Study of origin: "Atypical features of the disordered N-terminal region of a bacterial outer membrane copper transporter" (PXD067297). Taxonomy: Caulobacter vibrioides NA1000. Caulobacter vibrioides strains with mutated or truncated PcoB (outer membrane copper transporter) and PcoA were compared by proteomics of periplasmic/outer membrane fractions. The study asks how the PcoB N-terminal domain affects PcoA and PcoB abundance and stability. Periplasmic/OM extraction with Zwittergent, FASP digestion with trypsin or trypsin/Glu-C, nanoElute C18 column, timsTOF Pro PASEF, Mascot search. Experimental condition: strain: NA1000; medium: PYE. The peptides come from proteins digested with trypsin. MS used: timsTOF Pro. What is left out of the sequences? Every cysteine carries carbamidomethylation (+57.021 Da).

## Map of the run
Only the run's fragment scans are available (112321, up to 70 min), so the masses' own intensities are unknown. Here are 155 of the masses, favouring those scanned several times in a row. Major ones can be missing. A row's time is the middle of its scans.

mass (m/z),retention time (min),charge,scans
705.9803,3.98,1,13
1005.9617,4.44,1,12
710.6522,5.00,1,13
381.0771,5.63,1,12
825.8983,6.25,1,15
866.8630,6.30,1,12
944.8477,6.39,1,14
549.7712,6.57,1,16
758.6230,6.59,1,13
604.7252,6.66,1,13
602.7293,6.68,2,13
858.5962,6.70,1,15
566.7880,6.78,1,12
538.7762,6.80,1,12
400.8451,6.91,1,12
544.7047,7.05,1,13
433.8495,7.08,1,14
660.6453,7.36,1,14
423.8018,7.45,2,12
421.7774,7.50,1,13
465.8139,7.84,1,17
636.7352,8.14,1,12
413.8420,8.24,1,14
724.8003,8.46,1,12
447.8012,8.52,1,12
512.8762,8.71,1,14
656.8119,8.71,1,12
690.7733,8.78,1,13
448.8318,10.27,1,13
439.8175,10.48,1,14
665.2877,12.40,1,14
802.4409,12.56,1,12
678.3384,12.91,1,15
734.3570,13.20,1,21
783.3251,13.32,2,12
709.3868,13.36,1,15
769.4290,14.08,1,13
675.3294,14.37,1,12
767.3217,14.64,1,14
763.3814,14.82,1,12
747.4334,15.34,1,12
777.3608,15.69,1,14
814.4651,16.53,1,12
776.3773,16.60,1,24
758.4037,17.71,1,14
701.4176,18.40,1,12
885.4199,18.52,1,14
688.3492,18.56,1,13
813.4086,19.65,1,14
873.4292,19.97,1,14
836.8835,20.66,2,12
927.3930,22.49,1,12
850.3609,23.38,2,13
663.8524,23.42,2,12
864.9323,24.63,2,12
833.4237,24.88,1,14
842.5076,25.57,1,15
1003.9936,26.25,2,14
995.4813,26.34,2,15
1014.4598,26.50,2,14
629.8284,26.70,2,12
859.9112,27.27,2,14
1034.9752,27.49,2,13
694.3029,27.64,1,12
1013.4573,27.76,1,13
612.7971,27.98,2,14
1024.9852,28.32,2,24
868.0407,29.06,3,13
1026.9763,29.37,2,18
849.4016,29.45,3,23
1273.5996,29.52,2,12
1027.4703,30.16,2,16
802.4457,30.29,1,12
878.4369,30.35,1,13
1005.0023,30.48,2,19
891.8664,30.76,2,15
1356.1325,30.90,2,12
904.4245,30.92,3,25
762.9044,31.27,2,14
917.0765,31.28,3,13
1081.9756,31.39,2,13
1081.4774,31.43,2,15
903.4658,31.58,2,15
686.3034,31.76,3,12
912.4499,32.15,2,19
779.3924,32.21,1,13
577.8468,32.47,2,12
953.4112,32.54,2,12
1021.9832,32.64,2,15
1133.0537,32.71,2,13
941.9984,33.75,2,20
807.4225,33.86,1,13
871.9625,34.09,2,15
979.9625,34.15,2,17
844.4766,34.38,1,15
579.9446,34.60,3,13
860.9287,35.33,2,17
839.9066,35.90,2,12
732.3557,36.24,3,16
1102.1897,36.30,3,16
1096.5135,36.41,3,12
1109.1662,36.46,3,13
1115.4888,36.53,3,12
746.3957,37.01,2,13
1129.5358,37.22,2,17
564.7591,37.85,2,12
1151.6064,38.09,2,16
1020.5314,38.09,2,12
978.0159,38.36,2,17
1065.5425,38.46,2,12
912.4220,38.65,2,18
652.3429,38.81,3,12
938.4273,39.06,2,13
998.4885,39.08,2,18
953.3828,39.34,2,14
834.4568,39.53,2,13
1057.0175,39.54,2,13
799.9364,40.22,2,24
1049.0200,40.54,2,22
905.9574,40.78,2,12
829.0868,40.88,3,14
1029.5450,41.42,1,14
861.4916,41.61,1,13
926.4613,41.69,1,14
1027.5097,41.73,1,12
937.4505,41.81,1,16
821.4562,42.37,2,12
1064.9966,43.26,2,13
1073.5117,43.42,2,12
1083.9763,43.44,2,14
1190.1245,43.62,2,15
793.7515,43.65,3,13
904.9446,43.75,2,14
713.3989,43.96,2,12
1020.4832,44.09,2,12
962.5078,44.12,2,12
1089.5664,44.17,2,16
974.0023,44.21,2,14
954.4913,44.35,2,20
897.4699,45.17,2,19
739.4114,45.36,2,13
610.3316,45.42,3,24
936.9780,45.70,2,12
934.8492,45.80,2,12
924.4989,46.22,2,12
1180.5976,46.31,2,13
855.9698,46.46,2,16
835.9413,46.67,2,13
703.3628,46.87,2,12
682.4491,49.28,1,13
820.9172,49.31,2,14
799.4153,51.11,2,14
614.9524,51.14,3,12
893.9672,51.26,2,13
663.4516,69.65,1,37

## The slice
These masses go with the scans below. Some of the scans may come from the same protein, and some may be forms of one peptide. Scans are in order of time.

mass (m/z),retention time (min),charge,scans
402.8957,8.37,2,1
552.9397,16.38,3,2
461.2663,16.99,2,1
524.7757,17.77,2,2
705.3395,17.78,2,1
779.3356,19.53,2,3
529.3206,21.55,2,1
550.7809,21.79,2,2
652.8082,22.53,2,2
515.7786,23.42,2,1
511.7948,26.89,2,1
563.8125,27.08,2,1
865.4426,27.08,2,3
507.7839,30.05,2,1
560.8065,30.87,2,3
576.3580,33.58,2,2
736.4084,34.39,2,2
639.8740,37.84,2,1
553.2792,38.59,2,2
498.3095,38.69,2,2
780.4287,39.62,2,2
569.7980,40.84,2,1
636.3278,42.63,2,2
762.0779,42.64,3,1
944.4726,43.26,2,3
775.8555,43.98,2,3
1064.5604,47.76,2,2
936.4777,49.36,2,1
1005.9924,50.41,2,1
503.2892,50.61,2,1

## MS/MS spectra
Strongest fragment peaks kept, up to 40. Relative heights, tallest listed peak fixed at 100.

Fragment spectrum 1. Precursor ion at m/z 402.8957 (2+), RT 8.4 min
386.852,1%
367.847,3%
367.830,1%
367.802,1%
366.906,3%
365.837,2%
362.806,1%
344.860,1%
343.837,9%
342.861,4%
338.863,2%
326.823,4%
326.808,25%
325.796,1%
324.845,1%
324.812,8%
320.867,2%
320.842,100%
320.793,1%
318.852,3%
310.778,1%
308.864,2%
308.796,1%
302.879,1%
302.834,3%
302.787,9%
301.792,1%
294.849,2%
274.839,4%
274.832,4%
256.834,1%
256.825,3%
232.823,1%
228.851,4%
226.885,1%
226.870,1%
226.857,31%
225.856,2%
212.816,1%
Best candidate: unassigned

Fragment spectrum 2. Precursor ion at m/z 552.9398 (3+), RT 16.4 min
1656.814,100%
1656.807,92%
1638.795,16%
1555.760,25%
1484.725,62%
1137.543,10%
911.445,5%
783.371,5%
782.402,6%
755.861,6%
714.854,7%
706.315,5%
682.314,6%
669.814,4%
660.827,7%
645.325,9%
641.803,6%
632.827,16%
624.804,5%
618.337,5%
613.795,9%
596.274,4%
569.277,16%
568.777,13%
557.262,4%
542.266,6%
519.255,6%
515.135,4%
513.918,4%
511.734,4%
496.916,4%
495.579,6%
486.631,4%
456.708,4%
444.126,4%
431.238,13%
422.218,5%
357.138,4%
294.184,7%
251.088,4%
Best candidate: TAGYKPQEHVDHFK
How sure: 99%
Other contenders: nothing close
Protein: Nitropropane dioxygenase/trans-enoyl-CoA reductase family (CCNA_03085, A0A0H3CC85)
Annotated peaks:
mz,ion
294.18,y(2)
431.24,y(3)
645.33,y(5)
782.40,y(6)
911.45,y(7)
568.78,y(9)^2+
632.83,y(10)^2+
1484.73,y(12)
495.58,y(12)^3+
1555.76,y(13)
613.80,b(11)^2+
682.31,b(12)^2+
755.86,b(13)^2+
511.73,y(8)-NH3^2+
1656.81,precursor
706.32,PQEHVD internal
569.28,y(9)^2+ M+1

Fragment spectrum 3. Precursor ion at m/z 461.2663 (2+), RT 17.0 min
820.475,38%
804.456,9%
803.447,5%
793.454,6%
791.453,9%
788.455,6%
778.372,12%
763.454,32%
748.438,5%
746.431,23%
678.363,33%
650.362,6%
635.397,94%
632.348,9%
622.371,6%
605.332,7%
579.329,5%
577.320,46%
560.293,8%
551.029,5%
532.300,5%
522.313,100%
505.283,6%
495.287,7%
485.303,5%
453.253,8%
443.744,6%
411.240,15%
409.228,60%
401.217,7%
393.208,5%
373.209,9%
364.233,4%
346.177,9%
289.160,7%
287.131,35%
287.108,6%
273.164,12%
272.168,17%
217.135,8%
Best candidate: TGQLIHPR
How sure: 99%
Other contenders: nothing close
Protein: HemY domain membrane protein (CCNA_00073, A0A0H3C3P8)
Annotated peaks:
mz,ion
272.17,y(2)
409.23,y(3)
522.31,y(4)
635.40,y(5)
763.45,y(6)
820.48,y(7)
287.13,b(3)
650.36,b(6)
505.28,y(4)-NH3
746.43,y(6)-NH3
803.45,y(7)-NH3
495.29,b(5)-H2O
632.35,b(6)-H2O
364.23,LIH internal

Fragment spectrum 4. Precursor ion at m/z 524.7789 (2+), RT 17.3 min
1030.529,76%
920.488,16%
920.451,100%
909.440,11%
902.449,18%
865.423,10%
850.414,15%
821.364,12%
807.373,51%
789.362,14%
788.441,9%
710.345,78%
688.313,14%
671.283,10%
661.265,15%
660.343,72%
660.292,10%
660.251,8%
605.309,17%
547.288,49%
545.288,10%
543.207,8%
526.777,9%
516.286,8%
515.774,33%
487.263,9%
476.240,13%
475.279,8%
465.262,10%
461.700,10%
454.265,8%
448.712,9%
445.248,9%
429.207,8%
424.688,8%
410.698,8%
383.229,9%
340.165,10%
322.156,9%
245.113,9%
Best candidate: KLSDEDLTK
How sure: 99%
Other contenders: nothing close
Protein: Uncharacterized protein (CCNA_01784, A0A0H3C8T9)
Annotated peaks:
mz,ion
605.31,y(5)
807.37,y(7)
920.45,y(8)
688.31,b(6)
902.45,b(8)
789.36,y(7)-H2O
671.28,b(6)-NH3
515.77,precursor-H2O^2+

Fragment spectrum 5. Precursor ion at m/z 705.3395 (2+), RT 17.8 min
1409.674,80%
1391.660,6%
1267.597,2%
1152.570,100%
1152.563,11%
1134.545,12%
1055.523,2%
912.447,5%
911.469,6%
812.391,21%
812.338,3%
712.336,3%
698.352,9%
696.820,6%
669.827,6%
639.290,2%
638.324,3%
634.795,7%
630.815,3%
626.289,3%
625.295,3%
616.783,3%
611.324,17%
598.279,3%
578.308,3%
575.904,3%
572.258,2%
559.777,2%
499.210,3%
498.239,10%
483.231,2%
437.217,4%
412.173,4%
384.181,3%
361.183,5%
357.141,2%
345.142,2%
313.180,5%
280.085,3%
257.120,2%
Best candidate: AADPGSVNSLHADR
How sure: 99%
Other contenders: nothing close
Protein: 2-dehydropantoate 2-reductase (CC_0261, Q9ABG6)
Annotated peaks:
mz,ion
361.18,y(3)
498.24,y(4)
611.32,y(5)
698.35,y(6)
812.39,y(7)
911.47,y(8)
1055.52,y(10)
1152.57,y(11)
1267.60,y(12)
669.83,y(13)^2+
499.21,b(6)
598.28,b(7)
712.34,b(8)
912.45,b(10)
1134.55,y(11)-H2O
625.30,y(12)-H2O^2+
696.82,precursor-NH3^2+
1409.67,precursor
357.14,DPGS internal

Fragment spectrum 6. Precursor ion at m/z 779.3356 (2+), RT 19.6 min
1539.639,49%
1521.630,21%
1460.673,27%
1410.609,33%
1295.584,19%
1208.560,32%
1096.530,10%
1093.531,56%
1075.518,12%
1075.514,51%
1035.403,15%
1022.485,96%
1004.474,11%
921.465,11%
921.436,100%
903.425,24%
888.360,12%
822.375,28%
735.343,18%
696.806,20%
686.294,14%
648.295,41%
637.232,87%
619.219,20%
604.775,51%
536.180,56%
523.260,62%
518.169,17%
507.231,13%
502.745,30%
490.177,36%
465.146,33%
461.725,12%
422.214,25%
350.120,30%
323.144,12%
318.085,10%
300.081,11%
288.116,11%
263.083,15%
Best candidate: NAHVTPDSVTADSDE
How sure: 99%
Other contenders: nothing close
Protein: Thiazole synthase (thiG, B8GWN0)
Annotated peaks:
mz,ion
263.08,y(2)
350.12,y(3)
465.15,y(4)
536.18,y(5)
637.23,y(6)
1035.40,y(10)
323.14,b(3)
422.21,b(4)
523.26,b(5)
735.34,b(7)
822.38,b(8)
921.44,b(9)
1022.49,b(10)
1093.53,b(11)
1208.56,b(12)
604.78,b(12)^2+
1295.58,b(13)
648.30,b(13)^2+
1410.61,b(14)
518.17,y(5)-H2O
619.22,y(6)-H2O
903.43,b(9)-H2O
1004.47,b(10)-H2O
502.75,b(10)-H2O^2+
1075.52,b(11)-H2O
696.81,b(14)-H2O^2+
288.12,TAD internal

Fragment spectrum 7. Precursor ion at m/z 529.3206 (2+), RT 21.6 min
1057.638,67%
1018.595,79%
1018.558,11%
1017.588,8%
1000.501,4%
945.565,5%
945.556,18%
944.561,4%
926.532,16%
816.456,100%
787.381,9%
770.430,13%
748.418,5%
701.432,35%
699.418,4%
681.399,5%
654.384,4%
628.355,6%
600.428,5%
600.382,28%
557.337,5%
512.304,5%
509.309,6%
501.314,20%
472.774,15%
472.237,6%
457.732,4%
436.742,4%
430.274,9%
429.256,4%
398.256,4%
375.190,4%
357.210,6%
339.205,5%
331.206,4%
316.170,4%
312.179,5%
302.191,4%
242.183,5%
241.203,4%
Best candidate: LKDTVALAAR
How sure: 99%
Other contenders: nothing close
Protein: Lipid-A-disaccharide synthase (lpxB, A0A0H3C7X4)
Annotated peaks:
mz,ion
430.27,y(4)
501.31,y(5)
600.38,y(6)
701.43,y(7)
816.46,y(8)
944.56,y(9)
472.77,y(9)^2+
242.18,b(2)
357.21,b(3)
557.34,b(5)
628.36,b(6)
926.53,y(9)-H2O
339.21,b(3)-H2O
1057.64,precursor
945.57,y(9) M+1

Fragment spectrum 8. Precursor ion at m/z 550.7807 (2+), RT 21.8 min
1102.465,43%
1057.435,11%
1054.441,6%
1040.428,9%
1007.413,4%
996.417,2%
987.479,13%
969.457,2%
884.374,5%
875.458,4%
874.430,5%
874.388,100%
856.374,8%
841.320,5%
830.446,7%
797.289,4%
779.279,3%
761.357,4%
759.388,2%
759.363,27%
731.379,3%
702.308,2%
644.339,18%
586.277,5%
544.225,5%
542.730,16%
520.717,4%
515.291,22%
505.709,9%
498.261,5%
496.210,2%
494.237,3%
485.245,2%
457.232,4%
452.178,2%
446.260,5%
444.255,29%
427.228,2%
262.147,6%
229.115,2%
Best candidate: LLDDEAPTAR
How sure: 99%
Other contenders: nothing close
Protein: HemY domain membrane protein (CCNA_00073, A0A0H3C3P8)
Annotated peaks:
mz,ion
444.26,y(4)
515.29,y(5)
644.34,y(6)
759.36,y(7)
874.39,y(8)
987.48,y(9)
494.24,y(9)^2+
457.23,b(4)
586.28,b(5)
427.23,y(4)-NH3
498.26,y(5)-NH3
856.37,y(8)-H2O
969.46,y(9)-H2O
485.25,y(9)-H2O^2+

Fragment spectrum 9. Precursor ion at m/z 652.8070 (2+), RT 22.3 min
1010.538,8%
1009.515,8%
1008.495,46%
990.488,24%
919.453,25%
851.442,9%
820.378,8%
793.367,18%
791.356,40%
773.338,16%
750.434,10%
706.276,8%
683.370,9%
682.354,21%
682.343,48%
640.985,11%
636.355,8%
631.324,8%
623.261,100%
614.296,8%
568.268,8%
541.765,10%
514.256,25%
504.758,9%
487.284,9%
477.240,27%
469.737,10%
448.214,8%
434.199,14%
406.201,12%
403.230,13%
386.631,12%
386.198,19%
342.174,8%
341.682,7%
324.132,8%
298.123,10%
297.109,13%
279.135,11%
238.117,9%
Best candidate: TANVQPAPASAYD
How sure: 80%
Other contenders: anything else [20%]
Protein: Acetolactate synthase small subunit (CCNA_02186, A0A0H3CBE5), if the peptide is right
Annotated peaks:
mz,ion
297.11,y(2)
623.26,y(6)
791.36,y(8)
386.20,b(4)
514.26,b(5)
682.35,b(7)
1008.50,b(11)
773.34,y(8)-H2O
919.45,b(10)-H2O
990.49,b(11)-H2O
342.17,NVQ internal

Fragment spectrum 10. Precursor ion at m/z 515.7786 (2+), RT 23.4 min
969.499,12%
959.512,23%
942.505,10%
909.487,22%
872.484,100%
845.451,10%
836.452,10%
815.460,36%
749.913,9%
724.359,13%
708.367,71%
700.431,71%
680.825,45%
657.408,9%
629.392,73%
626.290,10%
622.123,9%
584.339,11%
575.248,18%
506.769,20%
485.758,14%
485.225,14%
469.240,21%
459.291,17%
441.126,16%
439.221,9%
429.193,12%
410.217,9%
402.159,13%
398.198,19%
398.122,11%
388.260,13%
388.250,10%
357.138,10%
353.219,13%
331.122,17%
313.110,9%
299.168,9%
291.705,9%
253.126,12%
Best candidate: ASGDALGAGLAK
How sure: 99%
Other contenders: nothing close
Protein: Lipid-A-disaccharide synthase (lpxB, A0A0H3C7X4)
Annotated peaks:
mz,ion
388.26,y(4)
459.29,y(5)
629.39,y(7)
700.43,y(8)
815.46,y(9)
872.48,y(10)
959.51,y(11)
331.12,b(4)
402.16,b(5)
942.51,y(11)-NH3
313.11,b(4)-H2O
506.77,precursor-H2O^2+
299.17,LGAG internal

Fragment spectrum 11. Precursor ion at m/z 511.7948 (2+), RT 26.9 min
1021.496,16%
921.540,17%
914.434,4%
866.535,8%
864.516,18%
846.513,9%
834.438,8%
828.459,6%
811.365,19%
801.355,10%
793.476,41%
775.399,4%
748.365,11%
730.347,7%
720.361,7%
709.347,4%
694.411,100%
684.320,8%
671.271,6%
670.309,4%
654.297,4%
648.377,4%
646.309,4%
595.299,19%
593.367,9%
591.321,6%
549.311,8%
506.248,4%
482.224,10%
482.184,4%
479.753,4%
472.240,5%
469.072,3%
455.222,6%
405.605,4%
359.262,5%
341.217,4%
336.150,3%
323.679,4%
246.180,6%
Best candidate: TGAVTYAIVK
How sure: 99%
Other contenders: nothing close
Protein: Lipid-A-disaccharide synthase (lpxB, A0A0H3C7X4)
Annotated peaks:
mz,ion
246.18,y(2)
359.26,y(3)
593.37,y(5)
694.41,y(6)
793.48,y(7)
864.52,y(8)
921.54,y(9)
846.51,y(8)-H2O
646.31,b(7)-H2O

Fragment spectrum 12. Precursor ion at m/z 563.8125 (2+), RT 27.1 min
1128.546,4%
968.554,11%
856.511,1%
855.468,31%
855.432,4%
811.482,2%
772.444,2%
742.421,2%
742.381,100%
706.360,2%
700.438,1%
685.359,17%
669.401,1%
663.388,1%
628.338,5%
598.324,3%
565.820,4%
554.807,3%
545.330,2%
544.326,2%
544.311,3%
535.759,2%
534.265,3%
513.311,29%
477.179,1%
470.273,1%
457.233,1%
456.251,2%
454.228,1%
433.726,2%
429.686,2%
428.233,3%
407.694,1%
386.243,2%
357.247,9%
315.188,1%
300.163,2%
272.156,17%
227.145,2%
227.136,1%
Best candidate: SALIGGDPVAAR
How sure: 99%
Other contenders: nothing close
Protein: HemY domain membrane protein (CCNA_00073, A0A0H3C3P8)
Annotated peaks:
mz,ion
513.31,y(5)
628.34,y(6)
685.36,y(7)
742.38,y(8)
855.47,y(9)
428.23,y(9)^2+
968.55,y(10)
272.16,b(3)
300.16,y(3)-NH3
554.81,precursor-H2O^2+

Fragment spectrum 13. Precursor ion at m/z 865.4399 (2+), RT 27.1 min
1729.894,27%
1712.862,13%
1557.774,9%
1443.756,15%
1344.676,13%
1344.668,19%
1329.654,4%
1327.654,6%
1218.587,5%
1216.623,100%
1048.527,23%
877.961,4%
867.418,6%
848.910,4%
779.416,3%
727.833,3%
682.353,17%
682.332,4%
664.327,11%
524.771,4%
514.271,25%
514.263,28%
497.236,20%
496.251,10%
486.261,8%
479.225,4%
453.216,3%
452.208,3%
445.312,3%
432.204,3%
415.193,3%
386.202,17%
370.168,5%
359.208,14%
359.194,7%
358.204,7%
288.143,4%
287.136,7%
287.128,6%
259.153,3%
Best candidate: TANVQPAPASAYDLSPK
How sure: 90%
Other contenders: nothing close
Protein: Acetolactate synthase small subunit (CCNA_02186, A0A0H3CBE5)
Annotated peaks:
mz,ion
1048.53,y(10)
524.77,y(10)^2+
1216.62,y(12)
1344.68,y(13)
1443.76,y(14)
1557.77,y(15)
287.14,b(3)
386.20,b(4)
514.26,b(5)
682.35,b(7)
779.42,b(8)
432.20,y(8)-NH3^2+
1327.65,y(13)-NH3
664.33,y(13)-NH3^2+
496.25,b(5)-H2O
497.24,b(5)-NH3

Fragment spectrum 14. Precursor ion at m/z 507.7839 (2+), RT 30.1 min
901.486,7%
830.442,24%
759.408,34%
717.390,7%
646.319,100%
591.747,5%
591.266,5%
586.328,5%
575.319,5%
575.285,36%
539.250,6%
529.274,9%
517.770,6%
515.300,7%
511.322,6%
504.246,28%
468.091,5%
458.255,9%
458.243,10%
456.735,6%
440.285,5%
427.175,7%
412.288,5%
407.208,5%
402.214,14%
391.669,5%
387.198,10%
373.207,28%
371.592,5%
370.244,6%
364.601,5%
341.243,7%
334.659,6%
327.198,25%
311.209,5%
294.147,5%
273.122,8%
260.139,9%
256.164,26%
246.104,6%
Best candidate: LAALAAMKPE
How sure: 99%
Other contenders: nothing close
Protein: HemY domain membrane protein (CCNA_00073, A0A0H3C3P8)
Annotated peaks:
mz,ion
373.21,y(3)
504.25,y(4)
575.29,y(5)
646.32,y(6)
759.41,y(7)
830.44,y(8)
901.49,y(9)
256.16,b(3)
440.29,b(5)
511.32,b(6)
407.21,y(8)-NH3^2+
412.29,a(5)
260.14,MK internal
402.21,AAMK internal

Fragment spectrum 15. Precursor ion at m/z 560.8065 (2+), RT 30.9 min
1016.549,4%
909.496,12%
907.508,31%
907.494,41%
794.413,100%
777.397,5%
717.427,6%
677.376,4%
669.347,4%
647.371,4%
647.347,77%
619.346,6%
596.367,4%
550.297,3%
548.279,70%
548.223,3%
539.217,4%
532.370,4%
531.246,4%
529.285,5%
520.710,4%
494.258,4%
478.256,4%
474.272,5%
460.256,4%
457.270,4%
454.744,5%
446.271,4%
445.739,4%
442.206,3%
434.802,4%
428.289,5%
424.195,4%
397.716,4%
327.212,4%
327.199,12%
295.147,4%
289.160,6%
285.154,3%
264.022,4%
Best candidate: NVLFVATSNR
How sure: 99%
Other contenders: nothing close
Protein: ATP-dependent protease subunit (CCNA_02072, A0A0H3C846)
Annotated peaks:
mz,ion
289.16,y(2)
548.28,y(5)
647.35,y(6)
794.41,y(7)
397.72,y(7)^2+
907.49,y(8)
327.20,b(3)
474.27,b(4)
531.25,y(5)-NH3
777.40,y(7)-NH3
445.74,y(8)-NH3^2+

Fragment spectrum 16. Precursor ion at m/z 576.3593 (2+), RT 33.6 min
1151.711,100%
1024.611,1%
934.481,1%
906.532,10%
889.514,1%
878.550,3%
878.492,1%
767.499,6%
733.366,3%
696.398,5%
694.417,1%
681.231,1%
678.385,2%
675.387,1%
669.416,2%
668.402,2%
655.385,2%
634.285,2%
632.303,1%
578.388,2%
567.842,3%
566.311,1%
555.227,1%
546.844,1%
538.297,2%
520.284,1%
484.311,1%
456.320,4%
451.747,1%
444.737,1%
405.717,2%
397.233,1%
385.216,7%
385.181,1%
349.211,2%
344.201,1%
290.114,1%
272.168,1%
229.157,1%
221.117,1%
Best candidate: RLDPTLPLVK
How sure: 90%
Other contenders: nothing close
Protein: Lipid-A-disaccharide synthase (lpxB, A0A0H3C7X4)
Annotated peaks:
mz,ion
456.32,y(4)
767.50,y(7)
385.22,b(3)
696.40,b(6)
397.23,b(7)^2+
906.53,b(8)
229.16,y(2)-NH3
678.39,b(6)-H2O
889.51,b(8)-NH3
668.40,a(6)
567.84,precursor-NH3^2+
1151.71,precursor

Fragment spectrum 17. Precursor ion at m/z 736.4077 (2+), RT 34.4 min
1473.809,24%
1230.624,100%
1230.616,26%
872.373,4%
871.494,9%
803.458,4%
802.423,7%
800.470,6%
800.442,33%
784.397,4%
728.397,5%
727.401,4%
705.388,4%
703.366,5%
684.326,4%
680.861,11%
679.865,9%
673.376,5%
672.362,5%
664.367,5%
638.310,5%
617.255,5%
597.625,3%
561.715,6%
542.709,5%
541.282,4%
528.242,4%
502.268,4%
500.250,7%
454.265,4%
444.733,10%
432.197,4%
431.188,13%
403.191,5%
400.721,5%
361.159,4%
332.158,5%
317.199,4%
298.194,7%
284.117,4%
Best candidate: LKPDFAPGVVMAAR
How sure: 90%
Other contenders: nothing close
Protein: HemY domain membrane protein (CCNA_00073, A0A0H3C3P8)
Annotated peaks:
mz,ion
317.20,y(3)
800.44,y(8)
400.72,y(8)^2+
871.49,y(9)
1230.62,y(12)
679.87,y(13)^2+
454.27,b(4)
672.36,b(6)
727.40,precursor-H2O^2+
431.19,PDFA internal
528.24,PDFAP internal

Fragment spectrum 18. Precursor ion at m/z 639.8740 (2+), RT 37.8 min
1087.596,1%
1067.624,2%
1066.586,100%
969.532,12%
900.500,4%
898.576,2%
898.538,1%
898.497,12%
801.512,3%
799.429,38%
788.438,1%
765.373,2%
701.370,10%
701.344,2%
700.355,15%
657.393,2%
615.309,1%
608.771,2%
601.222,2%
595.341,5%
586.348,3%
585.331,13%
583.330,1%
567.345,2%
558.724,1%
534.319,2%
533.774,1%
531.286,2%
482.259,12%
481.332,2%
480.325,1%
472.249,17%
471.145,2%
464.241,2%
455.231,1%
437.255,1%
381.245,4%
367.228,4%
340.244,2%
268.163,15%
Best candidate: LVPAVVDIPAER
How sure: 99%
Other contenders: nothing close
Protein: 2-dehydropantoate 2-reductase (CC_0261, Q9ABG6)
Annotated peaks:
mz,ion
472.25,y(4)
585.33,y(5)
700.36,y(6)
799.43,y(7)
898.50,y(8)
969.53,y(9)
1066.59,y(10)
583.33,y(11)^2+
381.25,b(4)
268.16,VPA internal
482.26,PAVVD internal
595.34,PAVVDI internal

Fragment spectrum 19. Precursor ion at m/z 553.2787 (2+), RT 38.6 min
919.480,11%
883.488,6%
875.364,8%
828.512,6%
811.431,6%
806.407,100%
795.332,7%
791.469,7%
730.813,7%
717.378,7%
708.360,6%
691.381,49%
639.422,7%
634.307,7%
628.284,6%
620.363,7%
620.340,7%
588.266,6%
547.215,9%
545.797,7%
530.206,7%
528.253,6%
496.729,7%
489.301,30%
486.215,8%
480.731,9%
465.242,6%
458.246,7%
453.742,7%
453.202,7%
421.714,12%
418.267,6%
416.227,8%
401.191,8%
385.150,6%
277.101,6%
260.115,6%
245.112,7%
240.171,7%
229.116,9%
Best candidate: DALDAMASAIK
How sure: 99%
Other contenders: nothing close
Protein: UPF0301 protein CCNA_03506 (CCNA_03506, B8H5C6)
Annotated peaks:
mz,ion
418.27,y(4)
489.30,y(5)
620.34,y(6)
691.38,y(7)
806.41,y(8)
919.48,y(9)
486.22,b(5)
229.12,LD internal

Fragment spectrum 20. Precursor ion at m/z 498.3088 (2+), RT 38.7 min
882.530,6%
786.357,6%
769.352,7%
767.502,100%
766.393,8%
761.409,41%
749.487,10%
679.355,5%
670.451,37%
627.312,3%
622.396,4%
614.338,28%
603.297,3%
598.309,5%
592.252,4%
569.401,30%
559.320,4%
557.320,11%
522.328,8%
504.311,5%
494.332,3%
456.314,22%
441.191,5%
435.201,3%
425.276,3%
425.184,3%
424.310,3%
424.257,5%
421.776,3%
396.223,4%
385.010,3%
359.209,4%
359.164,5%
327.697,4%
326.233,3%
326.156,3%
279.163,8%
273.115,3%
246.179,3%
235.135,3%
Best candidate: LDPTLPLVK
How sure: 99%
Other contenders: nothing close
Protein: Lipid-A-disaccharide synthase (lpxB, A0A0H3C7X4)
Annotated peaks:
mz,ion
246.18,y(2)
456.31,y(4)
569.40,y(5)
670.45,y(6)
767.50,y(7)
882.53,y(8)
749.49,y(7)-H2O
425.28,TLPL internal
522.33,PTLPL internal

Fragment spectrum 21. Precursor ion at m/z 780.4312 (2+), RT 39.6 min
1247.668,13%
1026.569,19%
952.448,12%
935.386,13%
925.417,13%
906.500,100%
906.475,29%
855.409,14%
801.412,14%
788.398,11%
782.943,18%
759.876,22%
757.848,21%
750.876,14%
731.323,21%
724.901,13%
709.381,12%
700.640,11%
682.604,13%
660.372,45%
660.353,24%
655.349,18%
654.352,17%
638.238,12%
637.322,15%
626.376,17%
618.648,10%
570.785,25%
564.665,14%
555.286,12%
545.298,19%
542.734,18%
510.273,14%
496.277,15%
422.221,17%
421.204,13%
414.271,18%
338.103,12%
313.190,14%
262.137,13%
Best candidate: AAGLQNVFVGNSALAK
How sure: 85%
Other contenders: anything else [15%]
Protein: Lipid-A-disaccharide synthase (lpxB, A0A0H3C7X4)
Annotated peaks:
mz,ion
660.37,y(7)
906.50,y(9)
1247.67,y(12)
709.38,y(14)^2+
313.19,b(4)
555.29,b(6)
654.35,b(7)
801.41,b(8)
637.32,b(7)-NH3

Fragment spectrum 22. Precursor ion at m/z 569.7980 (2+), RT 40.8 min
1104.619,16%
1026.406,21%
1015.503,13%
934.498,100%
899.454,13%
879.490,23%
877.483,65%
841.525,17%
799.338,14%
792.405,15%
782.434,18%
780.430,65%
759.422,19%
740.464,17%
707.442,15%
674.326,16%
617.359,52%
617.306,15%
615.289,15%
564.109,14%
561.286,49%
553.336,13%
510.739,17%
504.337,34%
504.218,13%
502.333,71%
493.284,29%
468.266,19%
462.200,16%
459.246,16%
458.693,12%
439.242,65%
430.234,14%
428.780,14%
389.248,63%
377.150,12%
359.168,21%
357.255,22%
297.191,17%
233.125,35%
Best candidate: GFGPYDLTIR
How sure: 99%
Other contenders: nothing close
Protein: Choline dehydrogenase (CCNA_02725, A0A0H3CBD0)
Annotated peaks:
mz,ion
389.25,y(3)
502.33,y(4)
617.36,y(5)
780.43,y(6)
877.48,y(7)
439.24,y(7)^2+
934.50,y(8)
359.17,b(4)
430.23,y(7)-H2O^2+
459.25,y(8)-NH3^2+
504.22,b(5)-H2O
561.29,precursor-NH3^2+

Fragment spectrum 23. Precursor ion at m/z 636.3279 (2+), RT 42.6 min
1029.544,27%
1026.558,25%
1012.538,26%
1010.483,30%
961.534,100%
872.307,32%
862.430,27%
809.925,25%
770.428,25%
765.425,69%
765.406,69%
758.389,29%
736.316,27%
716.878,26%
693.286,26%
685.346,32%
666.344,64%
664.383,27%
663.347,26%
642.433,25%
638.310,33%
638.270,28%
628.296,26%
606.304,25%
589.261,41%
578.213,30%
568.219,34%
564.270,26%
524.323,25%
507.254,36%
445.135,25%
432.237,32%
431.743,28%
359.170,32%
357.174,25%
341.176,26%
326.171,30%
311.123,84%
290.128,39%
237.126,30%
Best candidate: TPAAPLDVPVYE
How sure: 60%
Other contenders: anything else [40%]
Protein: Choline dehydrogenase (CCNA_02725, A0A0H3CBD0), if the peptide is right
Annotated peaks:
mz,ion
311.12,y(2)
507.25,y(4)
606.30,y(5)
341.18,b(4)
666.34,b(7)
765.41,b(8)
961.53,b(10)
326.17,PLD internal

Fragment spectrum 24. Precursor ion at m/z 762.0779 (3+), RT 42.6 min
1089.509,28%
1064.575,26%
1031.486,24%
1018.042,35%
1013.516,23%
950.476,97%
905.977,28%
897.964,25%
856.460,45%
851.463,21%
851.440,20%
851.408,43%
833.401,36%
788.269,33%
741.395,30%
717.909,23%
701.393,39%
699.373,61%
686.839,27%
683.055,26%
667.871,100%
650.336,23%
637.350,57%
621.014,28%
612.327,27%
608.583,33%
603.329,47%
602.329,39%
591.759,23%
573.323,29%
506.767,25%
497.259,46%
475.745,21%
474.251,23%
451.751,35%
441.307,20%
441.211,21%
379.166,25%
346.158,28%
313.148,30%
Best candidate: RVNLTDPSQPLLVDYVKPTE
How sure: 90%
Other contenders: nothing close
Protein: Thiazole synthase (thiG, B8GWN0)
Annotated peaks:
mz,ion
346.16,y(3)
474.25,y(4)
573.32,y(5)
851.41,y(7)
950.48,y(8)
475.75,y(8)^2+
637.35,y(11)^2+
701.39,y(12)^2+
1064.58,y(19)^2+
699.37,b(6)
667.87,b(12)^2+
856.46,b(15)^2+
905.98,b(16)^2+
833.40,y(7)-H2O
497.26,b(9)-H2O^2+
602.33,b(11)-H2O^2+
313.15,PSQ internal

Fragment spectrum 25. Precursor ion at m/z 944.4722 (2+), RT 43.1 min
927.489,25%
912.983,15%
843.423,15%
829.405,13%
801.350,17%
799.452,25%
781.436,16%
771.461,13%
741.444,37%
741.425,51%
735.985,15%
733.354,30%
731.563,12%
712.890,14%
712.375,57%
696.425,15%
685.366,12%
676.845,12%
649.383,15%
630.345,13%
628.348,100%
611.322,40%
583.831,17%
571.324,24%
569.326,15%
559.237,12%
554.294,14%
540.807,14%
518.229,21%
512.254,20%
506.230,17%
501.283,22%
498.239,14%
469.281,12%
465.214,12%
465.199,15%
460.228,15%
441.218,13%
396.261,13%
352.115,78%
Best candidate: VPVLVDAGVGTASDAAIGM[Oxidation]E
How sure: 60%
Other contenders: anything else [40%]
Protein: Thiazole synthase (thiG, B8GWN0), if the peptide is right
Annotated peaks:
mz,ion
352.12,y(3)
465.20,y(4)
518.23,y(5)-H2O

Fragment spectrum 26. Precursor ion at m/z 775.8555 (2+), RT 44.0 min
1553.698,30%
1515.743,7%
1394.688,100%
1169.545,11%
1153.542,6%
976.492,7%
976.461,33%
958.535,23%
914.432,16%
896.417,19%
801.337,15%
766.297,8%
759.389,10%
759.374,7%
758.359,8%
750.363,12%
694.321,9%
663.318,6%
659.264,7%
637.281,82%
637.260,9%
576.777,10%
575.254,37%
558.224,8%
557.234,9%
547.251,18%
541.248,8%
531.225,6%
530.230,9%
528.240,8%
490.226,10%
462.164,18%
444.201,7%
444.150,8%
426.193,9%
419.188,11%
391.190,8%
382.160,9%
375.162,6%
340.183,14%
Best candidate: TMNDLPELPSAYAE
How sure: 90%
Other contenders: nothing close
Protein: HemY domain membrane protein (CCNA_00073, A0A0H3C3P8)
Annotated peaks:
mz,ion
382.16,y(3)
637.28,y(6)
750.36,y(7)
976.46,y(9)
462.16,b(4)
575.25,b(5)
801.34,b(7)
914.43,b(8)
1169.55,b(11)
444.15,b(4)-H2O
557.23,b(5)-H2O
558.22,b(5)-NH3
896.42,b(8)-H2O
547.25,a(5)
340.18,LPE internal
419.19,PSAY internal
490.23,PSAYA internal

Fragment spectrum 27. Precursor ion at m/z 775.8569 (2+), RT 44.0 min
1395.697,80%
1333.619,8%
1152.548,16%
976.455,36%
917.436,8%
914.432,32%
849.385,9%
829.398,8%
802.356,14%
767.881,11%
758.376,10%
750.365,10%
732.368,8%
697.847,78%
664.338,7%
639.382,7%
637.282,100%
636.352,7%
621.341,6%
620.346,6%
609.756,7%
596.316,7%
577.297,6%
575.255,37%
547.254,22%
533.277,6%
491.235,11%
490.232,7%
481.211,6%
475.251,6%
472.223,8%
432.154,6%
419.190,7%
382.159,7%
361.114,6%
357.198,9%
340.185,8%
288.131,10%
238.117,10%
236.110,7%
The same precursor as scan 26 and at about the same time. Shared peaks include that scan's b(5), b(8), y(3), y(6), y(7) and y(9).
Best candidate: TMNDLPELPSAYAE
How sure: 75%
Other contenders: anything else [25%]
Protein: HemY domain membrane protein (CCNA_00073, A0A0H3C3P8), if the peptide is right
Annotated peaks:
mz,ion
382.16,y(3)
637.28,y(6)
750.37,y(7)
976.46,y(9)
575.26,b(5)
914.43,b(8)
732.37,y(7)-H2O
547.25,a(5)
340.19,LPE internal
361.11,MND internal
419.19,PSAY internal
490.23,PSAYA internal

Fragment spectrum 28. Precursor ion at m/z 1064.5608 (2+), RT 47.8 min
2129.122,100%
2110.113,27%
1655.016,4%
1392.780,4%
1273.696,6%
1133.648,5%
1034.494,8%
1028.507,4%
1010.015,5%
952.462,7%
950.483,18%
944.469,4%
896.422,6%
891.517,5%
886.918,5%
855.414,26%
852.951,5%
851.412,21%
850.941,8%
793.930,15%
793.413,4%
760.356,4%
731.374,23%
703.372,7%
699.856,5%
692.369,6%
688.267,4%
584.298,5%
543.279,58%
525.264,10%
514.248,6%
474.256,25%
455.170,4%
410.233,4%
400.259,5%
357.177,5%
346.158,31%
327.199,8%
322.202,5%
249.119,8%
Relative to scan 24, the neutral mass is about 156.10 Da lighter. Recurring here: scan 24's y(3), y(4), y(7) and y(8). Moved by the same mass: that scan's b(6) to 543.28 (b(5) here).
Best candidate: VNLTDPSQPLLVDYVKPTE
How sure: 99%
Other contenders: nothing close
Protein: Thiazole synthase (thiG, B8GWN0)
Annotated peaks:
mz,ion
346.16,y(3)
474.26,y(4)
851.41,y(7)
950.48,y(8)
1273.70,y(11)
793.41,y(14)^2+
850.94,y(15)^2+
327.20,b(3)
543.28,b(5)
855.41,b(8)
952.46,b(9)
692.37,y(12)-H2O^2+
410.23,b(4)-H2O
525.26,b(5)-H2O

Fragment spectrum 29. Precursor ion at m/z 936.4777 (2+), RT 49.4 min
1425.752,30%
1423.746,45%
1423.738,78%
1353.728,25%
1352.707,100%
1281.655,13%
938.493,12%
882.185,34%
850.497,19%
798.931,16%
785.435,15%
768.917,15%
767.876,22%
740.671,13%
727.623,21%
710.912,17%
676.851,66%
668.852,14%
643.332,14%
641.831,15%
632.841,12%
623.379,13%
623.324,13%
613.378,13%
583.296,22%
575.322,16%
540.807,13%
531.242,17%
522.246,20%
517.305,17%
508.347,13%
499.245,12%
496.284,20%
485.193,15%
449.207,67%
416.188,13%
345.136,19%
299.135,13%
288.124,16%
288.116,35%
Best candidate: VPVLVDAGVGTASDAAIGME
How sure: 75%
Other contenders: anything else [25%]
Protein: Thiazole synthase (thiG, B8GWN0), if the peptide is right
Annotated peaks:
mz,ion
449.21,y(4)
508.35,b(5)
623.38,b(6)
850.50,b(9)
1281.66,b(14)
1352.71,b(15)
1423.75,b(16)

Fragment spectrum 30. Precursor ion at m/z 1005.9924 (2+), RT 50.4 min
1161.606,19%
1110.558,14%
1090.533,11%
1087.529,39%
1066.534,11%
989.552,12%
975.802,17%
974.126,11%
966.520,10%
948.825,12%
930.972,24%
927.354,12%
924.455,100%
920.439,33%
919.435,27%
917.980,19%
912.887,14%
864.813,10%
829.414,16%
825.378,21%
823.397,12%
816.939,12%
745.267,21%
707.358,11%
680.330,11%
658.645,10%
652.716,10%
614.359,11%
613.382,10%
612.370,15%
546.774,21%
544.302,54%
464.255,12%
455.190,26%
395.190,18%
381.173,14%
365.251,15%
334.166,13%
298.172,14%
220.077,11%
Best candidate: HEPATAAFVPAPDYPLSLD
How sure: 90%
Other contenders: nothing close
Protein: ATP-dependent protease subunit (CCNA_02072, A0A0H3C846)
Annotated peaks:
mz,ion
334.17,y(3)
544.30,y(5)
707.36,y(6)
919.44,y(8)
1087.53,y(10)
825.38,b(8)
924.46,b(9)
546.77,b(11)^2+
381.17,PAPD internal

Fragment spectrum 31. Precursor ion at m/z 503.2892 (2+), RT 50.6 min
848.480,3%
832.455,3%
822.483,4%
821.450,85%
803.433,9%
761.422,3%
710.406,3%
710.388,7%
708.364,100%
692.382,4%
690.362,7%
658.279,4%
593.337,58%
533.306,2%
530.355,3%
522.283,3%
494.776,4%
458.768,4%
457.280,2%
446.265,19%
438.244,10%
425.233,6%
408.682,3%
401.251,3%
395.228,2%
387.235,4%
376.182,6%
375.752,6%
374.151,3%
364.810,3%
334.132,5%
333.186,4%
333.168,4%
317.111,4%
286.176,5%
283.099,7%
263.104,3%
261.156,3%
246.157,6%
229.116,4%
Best candidate: ALLDFLSAR
How sure: 99%
Other contenders: nothing close
Protein: Lipid-A-disaccharide synthase (lpxB, A0A0H3C7X4)
Annotated peaks:
mz,ion
246.16,y(2)
333.19,y(3)
446.27,y(4)
593.34,y(5)
708.36,y(6)
821.45,y(7)
690.36,y(6)-H2O
803.43,y(7)-H2O
458.77,y(8)-H2O^2+
395.23,b(4)-H2O
494.78,precursor-NH3^2+
229.12,LD internal
376.18,LDF internal

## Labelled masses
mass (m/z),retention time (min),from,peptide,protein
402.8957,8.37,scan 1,unknown,-
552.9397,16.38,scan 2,TAGYKPQEHVDHFK,Nitropropane dioxygenase/trans-enoyl-CoA reductase family (A0A0H3CC85)
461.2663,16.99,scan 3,TGQLIHPR,HemY domain membrane protein (A0A0H3C3P8)
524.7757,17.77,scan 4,KLSDEDLTK,Uncharacterized protein (A0A0H3C8T9)
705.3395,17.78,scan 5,AADPGSVNSLHADR,CC_0261
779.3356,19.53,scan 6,NAHVTPDSVTADSDE,thiG
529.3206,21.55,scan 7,LKDTVALAAR,lpxB
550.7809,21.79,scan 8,LLDDEAPTAR,HemY domain membrane protein (A0A0H3C3P8)
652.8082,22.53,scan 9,TANVQPAPASAYD (uncertain),"Acetolactate synthase small subunit (A0A0H3CBE5), if the peptide is right"
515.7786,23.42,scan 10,ASGDALGAGLAK,lpxB
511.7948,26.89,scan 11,TGAVTYAIVK,lpxB
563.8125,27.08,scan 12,SALIGGDPVAAR,HemY domain membrane protein (A0A0H3C3P8)
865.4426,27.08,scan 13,TANVQPAPASAYDLSPK,Acetolactate synthase small subunit (A0A0H3CBE5)
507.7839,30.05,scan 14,LAALAAMKPE,HemY domain membrane protein (A0A0H3C3P8)
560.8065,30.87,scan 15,NVLFVATSNR,ATP-dependent protease subunit (A0A0H3C846)
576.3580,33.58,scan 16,RLDPTLPLVK,lpxB
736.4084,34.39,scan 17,LKPDFAPGVVMAAR,HemY domain membrane protein (A0A0H3C3P8)
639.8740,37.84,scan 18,LVPAVVDIPAER,CC_0261
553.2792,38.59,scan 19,DALDAMASAIK,CCNA_03506
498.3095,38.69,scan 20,LDPTLPLVK,lpxB
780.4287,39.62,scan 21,AAGLQNVFVGNSALAK,lpxB
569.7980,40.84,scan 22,GFGPYDLTIR,Choline dehydrogenase (A0A0H3CBD0)
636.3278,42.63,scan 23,TPAAPLDVPVYE (uncertain),"Choline dehydrogenase (A0A0H3CBD0), if the peptide is right"
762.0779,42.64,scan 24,RVNLTDPSQPLLVDYVKPTE,thiG
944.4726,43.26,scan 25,VPVLVDAGVGTASDAAIGM[Oxidation]E (uncertain),"thiG, if the peptide is right"
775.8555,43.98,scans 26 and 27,TMNDLPELPSAYAE,HemY domain membrane protein (A0A0H3C3P8)
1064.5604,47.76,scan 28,VNLTDPSQPLLVDYVKPTE,thiG
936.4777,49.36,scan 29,VPVLVDAGVGTASDAAIGME (uncertain),"thiG, if the peptide is right"
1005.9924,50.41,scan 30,HEPATAAFVPAPDYPLSLD,ATP-dependent protease subunit (A0A0H3C846)
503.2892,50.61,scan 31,ALLDFLSAR,lpxB

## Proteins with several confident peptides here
- Scans 3, 8, 12, 14, 17 and 26: 6 peptides of HemY domain membrane protein (CCNA_00073, A0A0H3C3P8). These scans cover residues 261-274, 321-330, 341-352, 357-366, 427-434 and 441-454 of its 511 residues. Scan 27 may belong here too.
- Scans 5 and 18: 2 peptides of 2-dehydropantoate 2-reductase (CC_0261, Q9ABG6). These scans cover residues 115-126 and 236-249 of its 290 residues.
- Scans 6, 24 and 28: 3 peptides of Thiazole synthase (thiG, B8GWN0). These scans cover residues 2-16 and 60-79 of its 269 residues. Scans 25 and 29 may belong here too.
- Scans 7, 10, 11, 16, 20, 21 and 31: 7 peptides of Lipid-A-disaccharide synthase (lpxB, A0A0H3C7X4). These scans cover residues 18-29, 82-91, 115-124, 161-176, 299-308 and 383-391 of its 398 residues.
- Scans 15 and 30: 2 peptides of ATP-dependent protease subunit (CCNA_02072, A0A0H3C846). These scans cover residues 37-55 and 171-180 of its 279 residues.